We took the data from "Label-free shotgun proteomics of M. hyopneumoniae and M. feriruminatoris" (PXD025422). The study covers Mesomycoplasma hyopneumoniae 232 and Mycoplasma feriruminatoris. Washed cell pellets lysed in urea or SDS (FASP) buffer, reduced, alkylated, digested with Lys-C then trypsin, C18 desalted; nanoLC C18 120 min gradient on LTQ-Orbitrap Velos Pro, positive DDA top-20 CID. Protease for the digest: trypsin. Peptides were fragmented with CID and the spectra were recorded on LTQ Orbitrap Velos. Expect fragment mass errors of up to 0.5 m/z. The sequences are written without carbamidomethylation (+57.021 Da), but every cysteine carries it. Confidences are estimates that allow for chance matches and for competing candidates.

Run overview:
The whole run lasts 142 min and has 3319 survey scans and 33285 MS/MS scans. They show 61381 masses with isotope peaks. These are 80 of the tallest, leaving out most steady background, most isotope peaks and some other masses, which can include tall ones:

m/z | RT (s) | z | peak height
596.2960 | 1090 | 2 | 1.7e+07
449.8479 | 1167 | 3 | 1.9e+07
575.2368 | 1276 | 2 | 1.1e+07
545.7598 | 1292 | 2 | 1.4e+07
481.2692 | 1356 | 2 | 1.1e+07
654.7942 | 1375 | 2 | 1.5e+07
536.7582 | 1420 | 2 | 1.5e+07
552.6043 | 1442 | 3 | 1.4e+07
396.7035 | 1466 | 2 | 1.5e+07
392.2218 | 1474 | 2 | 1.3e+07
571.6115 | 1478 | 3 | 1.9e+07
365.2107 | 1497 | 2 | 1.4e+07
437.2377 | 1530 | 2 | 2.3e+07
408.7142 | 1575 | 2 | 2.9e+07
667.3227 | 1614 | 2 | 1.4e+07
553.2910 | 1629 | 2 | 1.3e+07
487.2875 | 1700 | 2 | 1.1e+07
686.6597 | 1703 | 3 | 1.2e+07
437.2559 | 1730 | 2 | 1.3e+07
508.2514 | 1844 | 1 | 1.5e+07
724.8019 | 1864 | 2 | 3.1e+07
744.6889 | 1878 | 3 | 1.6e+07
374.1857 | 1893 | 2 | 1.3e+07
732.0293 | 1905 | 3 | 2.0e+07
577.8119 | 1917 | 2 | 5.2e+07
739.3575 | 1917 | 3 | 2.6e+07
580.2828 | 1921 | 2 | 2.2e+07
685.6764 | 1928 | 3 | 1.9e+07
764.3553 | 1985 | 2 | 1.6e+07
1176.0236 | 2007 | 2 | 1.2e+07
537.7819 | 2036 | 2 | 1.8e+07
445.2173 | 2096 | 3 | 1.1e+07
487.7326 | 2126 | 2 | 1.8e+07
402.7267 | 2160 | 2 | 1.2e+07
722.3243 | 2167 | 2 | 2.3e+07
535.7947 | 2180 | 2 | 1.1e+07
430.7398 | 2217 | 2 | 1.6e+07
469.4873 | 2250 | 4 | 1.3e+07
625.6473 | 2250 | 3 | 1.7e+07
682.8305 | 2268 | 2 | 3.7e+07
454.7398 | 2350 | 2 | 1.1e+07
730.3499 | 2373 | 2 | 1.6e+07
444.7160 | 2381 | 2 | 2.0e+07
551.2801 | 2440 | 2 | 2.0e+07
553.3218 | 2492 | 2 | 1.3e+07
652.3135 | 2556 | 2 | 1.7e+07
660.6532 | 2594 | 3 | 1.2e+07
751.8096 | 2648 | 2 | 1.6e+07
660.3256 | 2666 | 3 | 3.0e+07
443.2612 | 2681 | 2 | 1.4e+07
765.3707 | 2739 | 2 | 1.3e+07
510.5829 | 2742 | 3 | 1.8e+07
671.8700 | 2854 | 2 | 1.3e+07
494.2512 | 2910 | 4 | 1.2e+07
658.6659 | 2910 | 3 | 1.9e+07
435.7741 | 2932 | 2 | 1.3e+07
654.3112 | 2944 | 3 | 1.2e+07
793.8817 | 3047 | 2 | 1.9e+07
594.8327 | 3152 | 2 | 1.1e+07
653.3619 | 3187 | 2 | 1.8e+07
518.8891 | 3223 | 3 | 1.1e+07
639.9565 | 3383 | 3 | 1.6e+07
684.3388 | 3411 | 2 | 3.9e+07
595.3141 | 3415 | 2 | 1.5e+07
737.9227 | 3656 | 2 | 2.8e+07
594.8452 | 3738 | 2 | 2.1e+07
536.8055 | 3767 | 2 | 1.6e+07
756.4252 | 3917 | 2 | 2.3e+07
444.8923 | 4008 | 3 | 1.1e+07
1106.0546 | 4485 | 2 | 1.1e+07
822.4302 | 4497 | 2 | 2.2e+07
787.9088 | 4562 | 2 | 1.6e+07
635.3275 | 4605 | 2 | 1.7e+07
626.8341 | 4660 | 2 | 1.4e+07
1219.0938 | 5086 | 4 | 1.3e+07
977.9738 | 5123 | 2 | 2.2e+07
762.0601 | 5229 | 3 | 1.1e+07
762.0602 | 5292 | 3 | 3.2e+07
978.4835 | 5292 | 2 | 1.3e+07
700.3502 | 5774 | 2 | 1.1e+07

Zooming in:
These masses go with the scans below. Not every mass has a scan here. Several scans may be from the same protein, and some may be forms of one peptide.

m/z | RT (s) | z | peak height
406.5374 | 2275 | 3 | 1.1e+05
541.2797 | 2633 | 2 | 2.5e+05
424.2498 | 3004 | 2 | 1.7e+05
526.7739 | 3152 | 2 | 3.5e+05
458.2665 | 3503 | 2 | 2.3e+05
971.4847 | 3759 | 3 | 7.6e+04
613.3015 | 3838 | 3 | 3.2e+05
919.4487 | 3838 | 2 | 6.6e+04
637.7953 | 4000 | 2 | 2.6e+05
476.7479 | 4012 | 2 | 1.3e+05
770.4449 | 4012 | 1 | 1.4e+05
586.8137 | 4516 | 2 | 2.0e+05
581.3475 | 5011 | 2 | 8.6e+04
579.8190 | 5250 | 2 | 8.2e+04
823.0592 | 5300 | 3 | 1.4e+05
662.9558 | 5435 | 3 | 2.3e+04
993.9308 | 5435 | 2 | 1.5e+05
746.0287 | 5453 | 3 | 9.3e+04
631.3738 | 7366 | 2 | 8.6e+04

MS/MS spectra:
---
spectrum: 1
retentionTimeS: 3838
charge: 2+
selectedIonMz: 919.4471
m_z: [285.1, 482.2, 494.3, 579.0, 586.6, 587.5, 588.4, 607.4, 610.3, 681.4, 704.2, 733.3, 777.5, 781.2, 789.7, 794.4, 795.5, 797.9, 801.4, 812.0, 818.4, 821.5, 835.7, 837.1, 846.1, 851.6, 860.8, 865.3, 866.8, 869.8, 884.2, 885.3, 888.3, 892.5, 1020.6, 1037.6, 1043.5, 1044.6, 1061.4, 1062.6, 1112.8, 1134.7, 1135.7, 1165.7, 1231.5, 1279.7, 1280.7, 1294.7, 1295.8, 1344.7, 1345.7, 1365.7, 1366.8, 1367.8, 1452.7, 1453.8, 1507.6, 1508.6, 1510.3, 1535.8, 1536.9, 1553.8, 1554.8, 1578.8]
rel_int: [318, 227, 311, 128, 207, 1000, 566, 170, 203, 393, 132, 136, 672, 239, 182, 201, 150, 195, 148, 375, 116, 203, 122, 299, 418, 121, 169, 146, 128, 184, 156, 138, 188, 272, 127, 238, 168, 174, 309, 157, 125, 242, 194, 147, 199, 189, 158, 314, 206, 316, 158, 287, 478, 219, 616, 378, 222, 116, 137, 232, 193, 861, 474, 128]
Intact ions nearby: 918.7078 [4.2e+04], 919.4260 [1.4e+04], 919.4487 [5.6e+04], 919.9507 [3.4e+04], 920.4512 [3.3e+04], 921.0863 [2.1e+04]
Peptide matches:
  FHTSACNQDGLIYAIK [0.99]
Source protein: Cof-type HAD-IIB family hydrolase (mhp483, Q600H2, Mesomycoplasma hyopneumoniae)
Explained peaks: y4 at 494.3 | y5 +I at 607.4 | y7 +GL at 777.5 | y8 +D at 892.5 | y9 +Q at 1020.6 | y10 +N at 1134.7 | y11 +C at 1294.7 | y12 +A at 1365.7 | y13 +S at 1452.7 | y14 +T at 1553.8 | y15^2 +H at 846.1 | b2 +FH at 285.1 | b6 at 704.2 | b7 +N at 818.4 | b9 +QD at 1061.4 | b11 +GL at 1231.5 | b12 +I at 1344.7 | b13 +Y at 1507.6 | b14 +A at 1578.8 | y14-18 at 1535.8 | b7-17 at 801.4 | b9-18 at 1043.5 | b9 isotope at 1062.6 | y10 isotope at 1135.7 | y11 isotope at 1295.8 | b12 isotope at 1345.7 | y13 isotope at 1453.8 | b13 isotope at 1508.6 | y14-18 isotope at 1536.9 | y14 isotope at 1554.8

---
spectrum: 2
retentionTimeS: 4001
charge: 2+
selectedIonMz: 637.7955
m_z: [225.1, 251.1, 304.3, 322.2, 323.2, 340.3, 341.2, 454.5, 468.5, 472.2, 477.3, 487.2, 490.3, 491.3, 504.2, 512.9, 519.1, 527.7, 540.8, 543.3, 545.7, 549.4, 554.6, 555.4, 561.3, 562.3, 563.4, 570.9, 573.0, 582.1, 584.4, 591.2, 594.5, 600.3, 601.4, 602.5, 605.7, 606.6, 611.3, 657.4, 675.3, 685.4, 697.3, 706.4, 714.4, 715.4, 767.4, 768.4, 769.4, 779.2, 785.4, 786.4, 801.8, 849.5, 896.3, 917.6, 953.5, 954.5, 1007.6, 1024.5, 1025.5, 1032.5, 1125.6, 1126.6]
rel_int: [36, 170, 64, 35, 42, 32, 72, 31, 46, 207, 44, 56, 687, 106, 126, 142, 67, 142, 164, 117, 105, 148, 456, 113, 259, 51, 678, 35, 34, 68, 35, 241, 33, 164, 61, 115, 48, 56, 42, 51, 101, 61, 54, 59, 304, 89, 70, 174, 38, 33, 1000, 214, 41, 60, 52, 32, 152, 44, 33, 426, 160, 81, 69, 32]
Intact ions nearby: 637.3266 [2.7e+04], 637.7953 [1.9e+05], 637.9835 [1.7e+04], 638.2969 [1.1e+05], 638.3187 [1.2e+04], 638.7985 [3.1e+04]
Peptide matches: none found

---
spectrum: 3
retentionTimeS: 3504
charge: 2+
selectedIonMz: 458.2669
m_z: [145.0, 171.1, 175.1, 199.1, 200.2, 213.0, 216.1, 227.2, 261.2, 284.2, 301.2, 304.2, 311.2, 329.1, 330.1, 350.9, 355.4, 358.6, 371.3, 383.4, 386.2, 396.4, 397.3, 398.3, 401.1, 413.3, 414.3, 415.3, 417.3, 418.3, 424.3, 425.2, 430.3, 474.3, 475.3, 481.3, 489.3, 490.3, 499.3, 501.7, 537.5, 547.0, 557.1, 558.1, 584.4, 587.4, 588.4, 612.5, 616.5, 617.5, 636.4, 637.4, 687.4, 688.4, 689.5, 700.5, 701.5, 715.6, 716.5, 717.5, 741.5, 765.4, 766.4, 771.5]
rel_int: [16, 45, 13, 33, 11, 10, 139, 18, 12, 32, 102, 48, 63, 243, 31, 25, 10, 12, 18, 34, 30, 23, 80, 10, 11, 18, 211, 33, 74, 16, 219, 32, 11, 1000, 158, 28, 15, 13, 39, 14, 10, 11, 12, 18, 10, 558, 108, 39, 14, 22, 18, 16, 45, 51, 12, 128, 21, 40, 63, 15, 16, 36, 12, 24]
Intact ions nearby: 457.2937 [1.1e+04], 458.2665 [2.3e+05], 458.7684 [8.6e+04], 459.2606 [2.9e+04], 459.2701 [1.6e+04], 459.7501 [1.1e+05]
Peptide matches:
  SGALLGLER [0.99]
Source protein: Threonine--tRNA ligase (thrS, Q5ZZU9, Mesomycoplasma hyopneumoniae)
Explained peaks: y2 +ER at 304.2 | y3 +L at 417.3 | y4 +G at 474.3 | y5 +L at 587.4 | y6 +L at 700.5 | y6^2 at 350.9 | y7 +A at 771.5 | y7^2 at 386.2 | b3 +SGA at 216.1 | b4 +L at 329.1 | b6 +LG at 499.3 | b7 +L at 612.5 | b3-17 at 199.1 | b4-18 at 311.2 | b5-18 at 424.3 | b6-18 at 481.3 | a4 at 301.2 | a5 at 414.3 | y3 isotope at 418.3 | b5-18 isotope at 425.2 | y4 isotope at 475.3 | y5 isotope at 588.4 | y6 isotope at 701.5

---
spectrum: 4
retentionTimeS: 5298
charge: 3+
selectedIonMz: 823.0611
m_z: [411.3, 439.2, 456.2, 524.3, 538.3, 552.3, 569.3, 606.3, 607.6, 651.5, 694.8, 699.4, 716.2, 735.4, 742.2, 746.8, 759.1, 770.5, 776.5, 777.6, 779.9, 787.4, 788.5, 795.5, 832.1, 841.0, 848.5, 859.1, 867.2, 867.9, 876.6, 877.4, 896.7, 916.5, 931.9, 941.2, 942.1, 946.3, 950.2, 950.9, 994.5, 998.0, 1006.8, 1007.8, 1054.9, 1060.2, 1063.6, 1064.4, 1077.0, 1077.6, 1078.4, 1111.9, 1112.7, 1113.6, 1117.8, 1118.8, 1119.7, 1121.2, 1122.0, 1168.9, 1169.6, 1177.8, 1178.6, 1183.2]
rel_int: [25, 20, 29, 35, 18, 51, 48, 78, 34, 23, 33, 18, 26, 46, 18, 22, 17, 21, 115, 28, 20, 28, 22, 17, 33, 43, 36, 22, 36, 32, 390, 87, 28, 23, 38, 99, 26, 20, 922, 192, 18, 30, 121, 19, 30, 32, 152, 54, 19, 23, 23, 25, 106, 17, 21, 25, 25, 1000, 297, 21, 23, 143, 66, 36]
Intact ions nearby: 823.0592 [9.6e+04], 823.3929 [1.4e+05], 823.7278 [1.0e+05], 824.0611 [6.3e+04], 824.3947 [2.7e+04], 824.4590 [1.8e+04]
Peptide matches:
  ILDNLFAEYSSHNDLESGIDSK [0.99]
Source protein: dUTP diphosphatase (mhp284, Q601B8, Mesomycoplasma hyopneumoniae)
Explained peaks: y6 at 606.3 | y7 +E at 735.4 | y8 +L at 848.5 | y10 +ND at 1077.6 | y12^2 +SH at 651.5 | y13^2 +S at 694.8 | y14^2 +Y at 776.5 | y15^2 +E at 841.0 | y16^2 +A at 876.6 | y17^2 +F at 950.2 | y18^2 +L at 1006.8 | y19^2 +N at 1063.6 | y20^2 +D at 1121.2 | y21^2 +L at 1177.8 | b4 at 456.2 | b5 +L at 569.3 | b7 +FA at 787.4 | b8 +E at 916.5 | b19^2 at 1060.2 | b20^2 +D at 1117.8 | y17-18^2 at 941.2 | b4-17 at 439.2 | b5-17 at 552.3

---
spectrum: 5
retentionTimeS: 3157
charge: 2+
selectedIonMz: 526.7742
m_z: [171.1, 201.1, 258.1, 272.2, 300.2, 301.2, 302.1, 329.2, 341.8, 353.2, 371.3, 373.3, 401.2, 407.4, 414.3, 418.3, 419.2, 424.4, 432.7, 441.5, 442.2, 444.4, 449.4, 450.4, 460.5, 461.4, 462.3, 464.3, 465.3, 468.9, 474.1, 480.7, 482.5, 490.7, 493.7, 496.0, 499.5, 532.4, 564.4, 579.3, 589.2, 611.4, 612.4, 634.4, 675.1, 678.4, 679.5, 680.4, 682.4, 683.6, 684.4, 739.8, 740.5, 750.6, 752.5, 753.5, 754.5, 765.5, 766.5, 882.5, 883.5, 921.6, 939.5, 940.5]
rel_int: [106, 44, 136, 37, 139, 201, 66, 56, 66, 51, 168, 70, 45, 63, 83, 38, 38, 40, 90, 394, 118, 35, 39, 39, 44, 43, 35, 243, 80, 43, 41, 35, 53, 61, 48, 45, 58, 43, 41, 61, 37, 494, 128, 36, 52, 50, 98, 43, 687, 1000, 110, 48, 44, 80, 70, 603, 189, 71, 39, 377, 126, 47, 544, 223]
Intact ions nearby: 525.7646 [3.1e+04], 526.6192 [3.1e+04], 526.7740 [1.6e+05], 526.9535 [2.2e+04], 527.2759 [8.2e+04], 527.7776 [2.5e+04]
Peptide matches:
  IGEAAFYGPK [0.99]
Source protein: Threonine--tRNA ligase (thrS, Q5ZZU9, Mesomycoplasma hyopneumoniae)
Explained peaks: y3 +GPK at 301.2 | y4 +Y at 464.3 | y5 +F at 611.4 | y6 +A at 682.4 | y6^2 at 341.8 | y7 +A at 753.5 | y8 +E at 882.5 | y9 +G at 939.5 | b2 +IG at 171.1 | b3 +E at 300.2 | b4 +A at 371.3 | b5 +A at 442.2 | b7 +FY at 752.5 | y9-18 at 921.6 | b4-18 at 353.2 | a3 at 272.2 | a5 at 414.3 | y4 isotope at 465.3 | y5 isotope at 612.4 | y7 isotope at 754.5 | y8 isotope at 883.5 | y9 isotope at 940.5

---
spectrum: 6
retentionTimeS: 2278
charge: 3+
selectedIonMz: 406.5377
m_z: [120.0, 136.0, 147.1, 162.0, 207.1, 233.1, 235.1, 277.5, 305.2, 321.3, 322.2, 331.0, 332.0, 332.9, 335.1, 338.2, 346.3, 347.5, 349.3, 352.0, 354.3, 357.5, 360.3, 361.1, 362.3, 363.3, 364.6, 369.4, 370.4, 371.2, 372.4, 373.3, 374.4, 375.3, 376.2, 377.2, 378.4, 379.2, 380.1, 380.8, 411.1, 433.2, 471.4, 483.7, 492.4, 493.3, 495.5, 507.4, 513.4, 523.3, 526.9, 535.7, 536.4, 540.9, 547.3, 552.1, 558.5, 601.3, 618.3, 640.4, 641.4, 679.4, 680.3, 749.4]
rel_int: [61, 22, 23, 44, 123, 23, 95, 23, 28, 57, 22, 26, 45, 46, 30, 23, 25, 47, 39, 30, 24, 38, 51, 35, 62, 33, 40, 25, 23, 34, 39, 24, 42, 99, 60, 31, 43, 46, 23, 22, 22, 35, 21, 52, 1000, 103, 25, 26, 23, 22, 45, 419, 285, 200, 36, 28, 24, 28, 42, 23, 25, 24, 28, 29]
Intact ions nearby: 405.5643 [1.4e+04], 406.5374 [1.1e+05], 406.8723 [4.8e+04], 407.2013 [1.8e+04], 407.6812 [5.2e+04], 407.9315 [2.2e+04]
Peptide matches:
  FSYAMANASKK [0.99]
Source protein: Cof-type HAD-IIB family hydrolase (mhp483, Q600H2, Mesomycoplasma hyopneumoniae)
Explained peaks: y1 +K at 147.1 | y3 +SK at 362.3 | y4 +A at 433.2 | y5 +N at 547.3 | y6 +A at 618.3 | y7 +M at 749.4 | y7^2 at 375.3 | y9^2 +YA at 492.4 | y10^2 +S at 535.7 | b2 +FS at 235.1 | b10^2 at 536.4 | a2 or y6^3 at 207.1 | Y immonium at 136.0

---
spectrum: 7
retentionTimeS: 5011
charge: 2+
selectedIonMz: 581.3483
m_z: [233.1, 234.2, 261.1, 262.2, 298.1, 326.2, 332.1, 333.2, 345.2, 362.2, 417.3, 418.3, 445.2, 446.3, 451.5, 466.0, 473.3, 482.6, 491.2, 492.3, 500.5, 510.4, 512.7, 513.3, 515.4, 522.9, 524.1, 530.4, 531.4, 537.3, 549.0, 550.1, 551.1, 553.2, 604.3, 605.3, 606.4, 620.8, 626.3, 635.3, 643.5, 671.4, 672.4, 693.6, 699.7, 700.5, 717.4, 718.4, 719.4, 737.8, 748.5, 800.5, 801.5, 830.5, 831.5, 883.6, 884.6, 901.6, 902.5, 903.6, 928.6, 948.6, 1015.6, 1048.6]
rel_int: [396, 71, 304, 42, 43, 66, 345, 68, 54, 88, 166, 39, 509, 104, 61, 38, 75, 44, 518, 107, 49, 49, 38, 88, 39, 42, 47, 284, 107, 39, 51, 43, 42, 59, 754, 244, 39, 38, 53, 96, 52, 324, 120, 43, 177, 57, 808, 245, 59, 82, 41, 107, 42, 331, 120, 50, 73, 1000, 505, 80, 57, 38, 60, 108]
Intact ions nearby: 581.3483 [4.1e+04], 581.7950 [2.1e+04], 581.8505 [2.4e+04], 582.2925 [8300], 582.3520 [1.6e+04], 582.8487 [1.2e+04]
Peptide matches:
  FIALLLEQSK [0.99]
Source protein: Threonine--tRNA ligase (thrS, Q5ZZU9, Mesomycoplasma hyopneumoniae)
Explained peaks: y2 +SK at 234.2 | y3 +Q at 362.2 | y4 +E at 491.2 | y5 +L at 604.3 | y6 +L at 717.4 | y7 +L at 830.5 | y8 +A at 901.6 | b2 +FI at 261.1 | b3 +A at 332.1 | b4 +L at 445.2 | b6 +LL at 671.4 | b7 +E at 800.5 | b8 +Q at 928.6 | b9 +S at 1015.6 | y3-17 at 345.2 | y8-18 at 883.6 | a2 at 233.1 | a4 at 417.3 | a5 at 530.4 | b4 isotope at 446.3 | y4 isotope at 492.3 | y5 isotope at 605.3 | b6 isotope at 672.4 | y6 isotope at 718.4 | b7 isotope at 801.5 | y7 isotope at 831.5 | y8 isotope at 902.5

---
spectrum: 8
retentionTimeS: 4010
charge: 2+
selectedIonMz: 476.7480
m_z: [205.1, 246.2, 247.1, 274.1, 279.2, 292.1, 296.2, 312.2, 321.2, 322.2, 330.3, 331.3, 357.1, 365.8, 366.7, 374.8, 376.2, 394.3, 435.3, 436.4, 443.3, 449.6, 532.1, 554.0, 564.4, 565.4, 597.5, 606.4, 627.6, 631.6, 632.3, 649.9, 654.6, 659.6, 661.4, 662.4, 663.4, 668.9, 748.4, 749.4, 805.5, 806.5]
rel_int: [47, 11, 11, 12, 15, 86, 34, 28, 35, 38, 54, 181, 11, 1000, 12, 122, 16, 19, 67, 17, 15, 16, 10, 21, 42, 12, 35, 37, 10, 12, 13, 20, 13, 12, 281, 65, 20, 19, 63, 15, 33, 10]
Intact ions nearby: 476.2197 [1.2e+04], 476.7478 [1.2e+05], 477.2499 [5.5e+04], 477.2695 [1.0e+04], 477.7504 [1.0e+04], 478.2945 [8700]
Peptide matches:
  FGSPELFR [0.99]
Source protein: Threonine--tRNA ligase (thrS, Q5ZZU9, Mesomycoplasma hyopneumoniae)
Explained peaks: y2 +FR at 322.2 | y3 +L at 435.3 | y4 +E at 564.4 | y5 +P at 661.4 | y5^2 at 331.3 | y6 +S at 748.4 | y6^2 at 374.8 | y7 +G at 805.5 | b2 +FG at 205.1 | b3 +S at 292.1 | y6-18^2 at 365.8 | y3 isotope at 436.4 | y4 isotope at 565.4 | y5 isotope at 662.4 | y6 isotope at 749.4 | y7 isotope at 806.5

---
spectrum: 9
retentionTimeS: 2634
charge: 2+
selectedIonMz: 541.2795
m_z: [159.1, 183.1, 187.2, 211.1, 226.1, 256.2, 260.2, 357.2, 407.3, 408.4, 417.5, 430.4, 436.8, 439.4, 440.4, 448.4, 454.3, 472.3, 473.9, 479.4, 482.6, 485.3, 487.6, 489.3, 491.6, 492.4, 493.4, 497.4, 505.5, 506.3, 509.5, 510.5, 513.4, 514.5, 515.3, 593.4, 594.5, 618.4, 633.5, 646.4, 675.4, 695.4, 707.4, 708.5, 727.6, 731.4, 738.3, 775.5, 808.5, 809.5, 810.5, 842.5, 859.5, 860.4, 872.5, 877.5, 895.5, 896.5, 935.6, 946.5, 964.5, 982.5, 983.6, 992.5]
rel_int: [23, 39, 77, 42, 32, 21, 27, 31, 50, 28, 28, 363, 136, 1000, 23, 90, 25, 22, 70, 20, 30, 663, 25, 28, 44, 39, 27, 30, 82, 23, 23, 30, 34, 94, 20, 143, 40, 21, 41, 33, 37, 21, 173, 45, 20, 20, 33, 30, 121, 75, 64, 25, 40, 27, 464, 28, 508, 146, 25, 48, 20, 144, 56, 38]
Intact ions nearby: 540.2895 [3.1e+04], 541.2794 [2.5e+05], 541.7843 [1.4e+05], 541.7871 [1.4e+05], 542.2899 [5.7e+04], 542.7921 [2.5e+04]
Peptide matches: no confident match

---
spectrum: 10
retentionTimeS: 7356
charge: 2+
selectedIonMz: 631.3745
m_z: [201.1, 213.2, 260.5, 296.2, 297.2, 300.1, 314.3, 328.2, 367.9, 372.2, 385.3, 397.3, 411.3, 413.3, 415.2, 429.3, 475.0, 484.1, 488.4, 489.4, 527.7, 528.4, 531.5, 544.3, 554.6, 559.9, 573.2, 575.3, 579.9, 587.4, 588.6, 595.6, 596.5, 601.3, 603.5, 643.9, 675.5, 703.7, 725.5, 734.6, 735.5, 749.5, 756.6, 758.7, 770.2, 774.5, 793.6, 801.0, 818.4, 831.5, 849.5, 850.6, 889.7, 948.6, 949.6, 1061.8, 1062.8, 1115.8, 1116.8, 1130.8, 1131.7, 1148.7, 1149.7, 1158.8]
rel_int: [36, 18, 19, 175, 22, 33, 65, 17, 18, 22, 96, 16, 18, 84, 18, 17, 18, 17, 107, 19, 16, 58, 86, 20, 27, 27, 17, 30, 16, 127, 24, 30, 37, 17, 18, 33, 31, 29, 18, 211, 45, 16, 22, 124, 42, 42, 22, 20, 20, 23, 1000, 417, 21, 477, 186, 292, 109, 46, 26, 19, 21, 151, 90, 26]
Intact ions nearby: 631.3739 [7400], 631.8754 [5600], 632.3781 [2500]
Peptide matches:
  ISLVDFVDLLK [0.99]
Source protein: Threonine--tRNA ligase (thrS, Q5ZZU9, Mesomycoplasma hyopneumoniae)
Explained peaks: y4 at 488.4 | y5 +V at 587.4 | y6 +F at 734.6 | y7 +D at 849.5 | y8 +V at 948.6 | y9 +L at 1061.8 | y9^2 at 531.5 | y10 +S at 1148.7 | b2 +IS at 201.1 | b3 +L at 314.3 | b4 +V at 413.3 | b5 +D at 528.4 | b6 +F at 675.5 | b7 +V at 774.5 | b8 +D at 889.7 | b10 +LL at 1115.8 | y7-18 at 831.5 | y10-17 at 1131.7 | b3-18 at 296.2 | b7-18 at 756.6 | a4 at 385.3 | y4 isotope at 489.4 | y5 isotope at 588.6 | y6 isotope at 735.5 | y7 isotope at 850.6 | y8 isotope at 949.6 | y9 isotope at 1062.8 | b10 isotope at 1116.8 | y10 isotope at 1149.7

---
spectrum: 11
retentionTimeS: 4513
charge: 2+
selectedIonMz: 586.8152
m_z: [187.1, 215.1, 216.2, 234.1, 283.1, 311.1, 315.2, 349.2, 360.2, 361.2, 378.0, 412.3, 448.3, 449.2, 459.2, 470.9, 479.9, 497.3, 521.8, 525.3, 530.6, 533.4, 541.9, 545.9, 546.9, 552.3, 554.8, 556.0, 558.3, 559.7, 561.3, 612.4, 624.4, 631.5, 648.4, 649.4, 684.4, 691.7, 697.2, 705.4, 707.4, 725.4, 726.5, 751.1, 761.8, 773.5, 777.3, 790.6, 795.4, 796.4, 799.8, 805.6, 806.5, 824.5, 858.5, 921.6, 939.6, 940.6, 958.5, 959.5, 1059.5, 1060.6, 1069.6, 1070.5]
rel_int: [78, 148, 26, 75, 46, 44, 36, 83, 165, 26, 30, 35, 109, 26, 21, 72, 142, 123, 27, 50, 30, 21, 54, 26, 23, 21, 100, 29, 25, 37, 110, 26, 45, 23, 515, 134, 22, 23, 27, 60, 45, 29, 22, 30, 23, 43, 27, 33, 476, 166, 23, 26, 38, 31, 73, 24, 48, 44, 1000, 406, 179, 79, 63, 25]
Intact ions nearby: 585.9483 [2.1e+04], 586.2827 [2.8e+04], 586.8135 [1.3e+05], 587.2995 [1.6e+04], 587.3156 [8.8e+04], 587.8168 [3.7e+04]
Peptide matches:
  ITYFSIVDSK [0.99]
Source protein: Threonine--tRNA ligase (thrS, Q5ZZU9, Mesomycoplasma hyopneumoniae)
Explained peaks: y2 +SK at 234.1 | y3 +D at 349.2 | y4 +V at 448.3 | y5 +I at 561.3 | y6 +S at 648.4 | y7 +F at 795.4 | y8 +Y at 958.5 | y8^2 at 479.9 | y9 +T at 1059.5 | b2 +IT at 215.1 | b4 +YF at 525.3 | b5 +S at 612.4 | b6 +I at 725.4 | b7 +V at 824.5 | b8 +D at 939.6 | y7-18 at 777.3 | b3-18 at 360.2 | b6-18 at 707.4 | b7-18 at 806.5 | a2 at 187.1 | a4 at 497.3 | y4 isotope at 449.2 | y6 isotope at 649.4 | y7 isotope at 796.4 | y8 isotope at 959.5 | y9 isotope at 1060.6

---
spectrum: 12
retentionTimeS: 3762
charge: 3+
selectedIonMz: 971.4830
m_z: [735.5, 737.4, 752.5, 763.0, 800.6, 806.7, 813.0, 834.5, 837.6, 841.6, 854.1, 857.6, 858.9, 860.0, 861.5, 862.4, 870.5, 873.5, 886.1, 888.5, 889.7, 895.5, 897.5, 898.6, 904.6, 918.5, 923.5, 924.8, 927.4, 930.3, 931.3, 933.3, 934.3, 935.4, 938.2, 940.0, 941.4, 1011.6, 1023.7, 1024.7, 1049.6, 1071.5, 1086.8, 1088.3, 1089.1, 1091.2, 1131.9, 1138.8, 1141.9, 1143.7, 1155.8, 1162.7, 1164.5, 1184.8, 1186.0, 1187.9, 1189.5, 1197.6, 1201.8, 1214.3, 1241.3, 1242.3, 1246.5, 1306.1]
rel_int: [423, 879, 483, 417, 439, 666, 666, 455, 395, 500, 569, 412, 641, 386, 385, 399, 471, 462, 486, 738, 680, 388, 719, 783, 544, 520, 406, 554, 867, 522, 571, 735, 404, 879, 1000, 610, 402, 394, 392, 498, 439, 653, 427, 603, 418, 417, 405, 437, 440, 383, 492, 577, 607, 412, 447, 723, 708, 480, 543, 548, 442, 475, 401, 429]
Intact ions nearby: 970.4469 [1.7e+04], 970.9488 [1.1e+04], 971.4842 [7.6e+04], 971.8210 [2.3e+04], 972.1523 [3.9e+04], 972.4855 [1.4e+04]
Peptide matches: no reliable match

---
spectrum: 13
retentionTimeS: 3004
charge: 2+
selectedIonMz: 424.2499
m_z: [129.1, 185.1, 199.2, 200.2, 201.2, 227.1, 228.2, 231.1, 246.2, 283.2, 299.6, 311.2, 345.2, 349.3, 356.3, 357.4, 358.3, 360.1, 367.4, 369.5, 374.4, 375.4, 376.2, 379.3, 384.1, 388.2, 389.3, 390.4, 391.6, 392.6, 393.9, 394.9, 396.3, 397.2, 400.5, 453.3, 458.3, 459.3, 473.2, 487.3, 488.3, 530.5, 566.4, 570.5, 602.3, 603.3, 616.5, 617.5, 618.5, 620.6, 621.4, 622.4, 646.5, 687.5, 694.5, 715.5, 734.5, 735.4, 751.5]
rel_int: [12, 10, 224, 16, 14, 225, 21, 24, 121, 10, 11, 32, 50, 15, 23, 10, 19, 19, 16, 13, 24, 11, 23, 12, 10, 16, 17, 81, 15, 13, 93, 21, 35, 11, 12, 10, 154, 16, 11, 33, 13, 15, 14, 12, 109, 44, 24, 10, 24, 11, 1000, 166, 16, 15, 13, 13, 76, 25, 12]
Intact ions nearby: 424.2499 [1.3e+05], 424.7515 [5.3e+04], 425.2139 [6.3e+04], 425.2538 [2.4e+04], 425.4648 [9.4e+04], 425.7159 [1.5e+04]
Peptide matches:
  ILYPDVK [0.99]
Source protein: Threonine--tRNA ligase (thrS, Q5ZZU9, Mesomycoplasma hyopneumoniae)
Explained peaks: y2 +VK at 246.2 | y4 +PD at 458.3 | y5 +Y at 621.4 | y5^2 at 311.2 | y6 +L at 734.5 | b2 +IL at 227.1 | b3 +Y at 390.4 | b4 +P at 487.3 | b5 +D at 602.3 | a2 at 199.2 | b3 isotope at 391.6 | y4 isotope at 459.3 | b4 isotope at 488.3 | y5 isotope at 622.4 | y6 isotope at 735.4

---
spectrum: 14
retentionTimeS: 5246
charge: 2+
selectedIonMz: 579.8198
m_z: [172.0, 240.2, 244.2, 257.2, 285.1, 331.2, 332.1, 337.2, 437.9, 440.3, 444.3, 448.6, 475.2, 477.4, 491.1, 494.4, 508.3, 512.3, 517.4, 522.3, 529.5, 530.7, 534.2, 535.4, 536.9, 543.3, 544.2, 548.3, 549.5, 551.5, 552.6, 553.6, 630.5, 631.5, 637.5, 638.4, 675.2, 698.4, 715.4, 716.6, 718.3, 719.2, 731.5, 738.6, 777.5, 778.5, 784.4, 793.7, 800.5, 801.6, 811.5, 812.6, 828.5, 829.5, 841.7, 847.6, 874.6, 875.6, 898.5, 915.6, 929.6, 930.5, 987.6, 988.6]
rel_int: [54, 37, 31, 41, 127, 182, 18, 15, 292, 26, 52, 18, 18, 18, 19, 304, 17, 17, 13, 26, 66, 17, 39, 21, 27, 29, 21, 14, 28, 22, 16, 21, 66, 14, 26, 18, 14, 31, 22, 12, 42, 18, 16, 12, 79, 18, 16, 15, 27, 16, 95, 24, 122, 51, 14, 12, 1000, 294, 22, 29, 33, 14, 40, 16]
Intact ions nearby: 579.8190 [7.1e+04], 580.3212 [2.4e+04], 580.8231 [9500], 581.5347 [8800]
Peptide matches:
  GNLPFWISPK [0.99]
Source protein: Threonine--tRNA ligase (thrS, Q5ZZU9, Mesomycoplasma hyopneumoniae)
Explained peaks: y2 +PK at 244.2 | y3 +S at 331.2 | y4 +I at 444.3 | y5 +W at 630.5 | y6 +F at 777.5 | y7 +P at 874.6 | y7^2 at 437.9 | y8 +L at 987.6 | y8^2 at 494.4 | y9^2 +N at 551.5 | b2 +GN at 172.0 | b3 +L at 285.1 | b6 +PFW at 715.4 | b7 +I at 828.5 | b8 +S at 915.6 | b6-17 at 698.4 | b7-17 at 811.5 | b8-17 at 898.5 | a3 at 257.2 | a7 at 800.5 | y5 isotope at 631.5 | b6 isotope at 716.6 | y6 isotope at 778.5 | b7-17 isotope at 812.6 | b7 isotope at 829.5 | y7 isotope at 875.6 | y8 isotope at 988.6

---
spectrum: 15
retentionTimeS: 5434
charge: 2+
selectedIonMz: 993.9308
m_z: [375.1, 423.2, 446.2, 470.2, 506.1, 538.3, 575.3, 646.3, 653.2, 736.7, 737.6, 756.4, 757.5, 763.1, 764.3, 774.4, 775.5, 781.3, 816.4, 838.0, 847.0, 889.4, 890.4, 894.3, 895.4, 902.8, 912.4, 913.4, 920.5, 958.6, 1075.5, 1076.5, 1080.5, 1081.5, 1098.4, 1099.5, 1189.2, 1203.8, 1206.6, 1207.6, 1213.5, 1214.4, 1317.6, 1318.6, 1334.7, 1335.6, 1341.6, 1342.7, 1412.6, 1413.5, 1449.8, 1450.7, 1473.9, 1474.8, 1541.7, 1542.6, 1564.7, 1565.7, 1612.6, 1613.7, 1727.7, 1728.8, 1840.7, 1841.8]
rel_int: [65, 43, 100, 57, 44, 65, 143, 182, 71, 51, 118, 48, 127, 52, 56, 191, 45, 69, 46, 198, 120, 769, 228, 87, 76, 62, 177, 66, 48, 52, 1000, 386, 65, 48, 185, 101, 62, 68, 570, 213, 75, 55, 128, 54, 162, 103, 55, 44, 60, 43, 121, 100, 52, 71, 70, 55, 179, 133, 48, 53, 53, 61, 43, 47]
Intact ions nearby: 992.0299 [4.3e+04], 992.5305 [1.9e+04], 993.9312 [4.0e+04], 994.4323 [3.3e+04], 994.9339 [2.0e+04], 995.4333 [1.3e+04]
Peptide matches:
  FFQDDQMWDQAEADLK [0.99]
Source protein: Threonine--tRNA ligase (thrS, Q5ZZU9, Mesomycoplasma hyopneumoniae)
Explained peaks: y3 +DLK at 375.1 | y4 +A at 446.2 | y5 +E at 575.3 | y6 +A at 646.3 | y7 +Q at 774.4 | y8 +D at 889.4 | y9 +W at 1075.5 | y10 +M at 1206.6 | y11 +Q at 1334.7 | y12 +D at 1449.8 | y13 +D at 1564.7 | y14^2 +Q at 847.0 | y15^2 +F at 920.5 | b3 +FFQ at 423.2 | b5 +DD at 653.2 | b6 +Q at 781.3 | b7 +M at 912.4 | b8 +W at 1098.4 | b9 +D at 1213.5 | b10 +Q at 1341.6 | b11 +A at 1412.6 | b12 +E at 1541.7 | b13 +A at 1612.6 | b14 +D at 1727.7 | b15 +L at 1840.7 | y7-18 at 756.4 | y7-17 at 757.5 | y11-17 at 1317.6 | y14-18^2 at 838.0 | b6-17 at 764.3 | b7-18 at 894.3 | b8-18 at 1080.5 | y7 isotope at 775.5 | y8 isotope at 890.4 | b7 isotope at 913.4 | y9 isotope at 1076.5 | b8 isotope at 1099.5 | y10 isotope at 1207.6 | b9 isotope at 1214.4 | y11-17 isotope at 1318.6 | y11 isotope at 1335.6 | b10 isotope at 1342.7 | b11 isotope at 1413.5 | y12 isotope at 1450.7 | b12 isotope at 1542.6 | y13 isotope at 1565.7 | b13 isotope at 1613.7 | b14 isotope at 1728.8 | b15 isotope at 1841.8

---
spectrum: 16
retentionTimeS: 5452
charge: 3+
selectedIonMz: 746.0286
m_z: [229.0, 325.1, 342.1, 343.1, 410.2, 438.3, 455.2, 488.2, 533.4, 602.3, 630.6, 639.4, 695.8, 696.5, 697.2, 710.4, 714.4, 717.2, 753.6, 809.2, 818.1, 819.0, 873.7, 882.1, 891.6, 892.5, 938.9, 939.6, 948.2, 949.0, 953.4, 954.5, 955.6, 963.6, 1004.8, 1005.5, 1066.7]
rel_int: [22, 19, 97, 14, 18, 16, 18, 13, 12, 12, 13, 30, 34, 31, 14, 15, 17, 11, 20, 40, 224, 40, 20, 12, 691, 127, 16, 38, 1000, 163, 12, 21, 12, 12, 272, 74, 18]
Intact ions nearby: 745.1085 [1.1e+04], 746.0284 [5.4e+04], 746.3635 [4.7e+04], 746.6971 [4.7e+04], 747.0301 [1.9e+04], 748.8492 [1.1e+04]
Peptide matches:
  NNILFEDLCYGNHLESLGK [0.99]
Source protein: Threonine--tRNA ligase (thrS, Q5ZZU9, Mesomycoplasma hyopneumoniae)
Explained peaks: y9 at 954.5 | y11^2 +CY at 639.4 | y12^2 +L at 695.8 | y13^2 +D at 753.6 | y14^2 +E at 818.1 | y15^2 +F at 891.6 | y16^2 +L at 948.2 | y17^2 +I at 1004.8 | b2 +NN at 229.0 | b3 +I at 342.1 | y9 isotope at 955.6

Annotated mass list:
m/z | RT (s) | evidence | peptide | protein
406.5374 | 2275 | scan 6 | FSYAMANASKK | mhp483
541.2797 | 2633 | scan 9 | unknown | -
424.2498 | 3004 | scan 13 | ILYPDVK | thrS
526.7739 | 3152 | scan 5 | IGEAAFYGPK | thrS
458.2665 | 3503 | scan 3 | SGALLGLER | thrS
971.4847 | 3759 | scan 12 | unknown | -
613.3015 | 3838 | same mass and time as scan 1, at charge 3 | FHTSACNQDGLIYAIK | mhp483
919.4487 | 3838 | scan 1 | FHTSACNQDGLIYAIK | mhp483
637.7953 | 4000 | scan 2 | unknown | -
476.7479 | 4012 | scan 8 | FGSPELFR | thrS
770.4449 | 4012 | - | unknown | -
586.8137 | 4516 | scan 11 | ITYFSIVDSK | thrS
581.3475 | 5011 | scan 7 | FIALLLEQSK | thrS
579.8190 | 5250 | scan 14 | GNLPFWISPK | thrS
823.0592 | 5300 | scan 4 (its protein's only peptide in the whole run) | ILDNLFAEYSSHNDLESGIDSK | mhp284 (rests on one peptide)
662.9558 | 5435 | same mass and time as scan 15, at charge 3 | FFQDDQMWDQAEADLK | thrS
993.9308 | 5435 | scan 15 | FFQDDQMWDQAEADLK | thrS
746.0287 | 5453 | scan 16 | NNILFEDLCYGNHLESLGK | thrS
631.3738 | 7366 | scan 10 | ISLVDFVDLLK | thrS

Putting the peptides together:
- Scans 1 and 6: 2 peptides of Cof-type HAD-IIB family hydrolase (mhp483, Q600H2, Mesomycoplasma hyopneumoniae). These scans cover residues 226-236 and 243-258 of its 267 residues.
- Scans 3, 5, 7, 8, 10, 11, 13, 14, 15 and 16: 10 peptides of Threonine--tRNA ligase (thrS, Q5ZZU9, Mesomycoplasma hyopneumoniae). These scans cover residues 23-29, 102-130, 307-315, 371-386, 400-409, 465-484 and 555-573 of its 579 residues.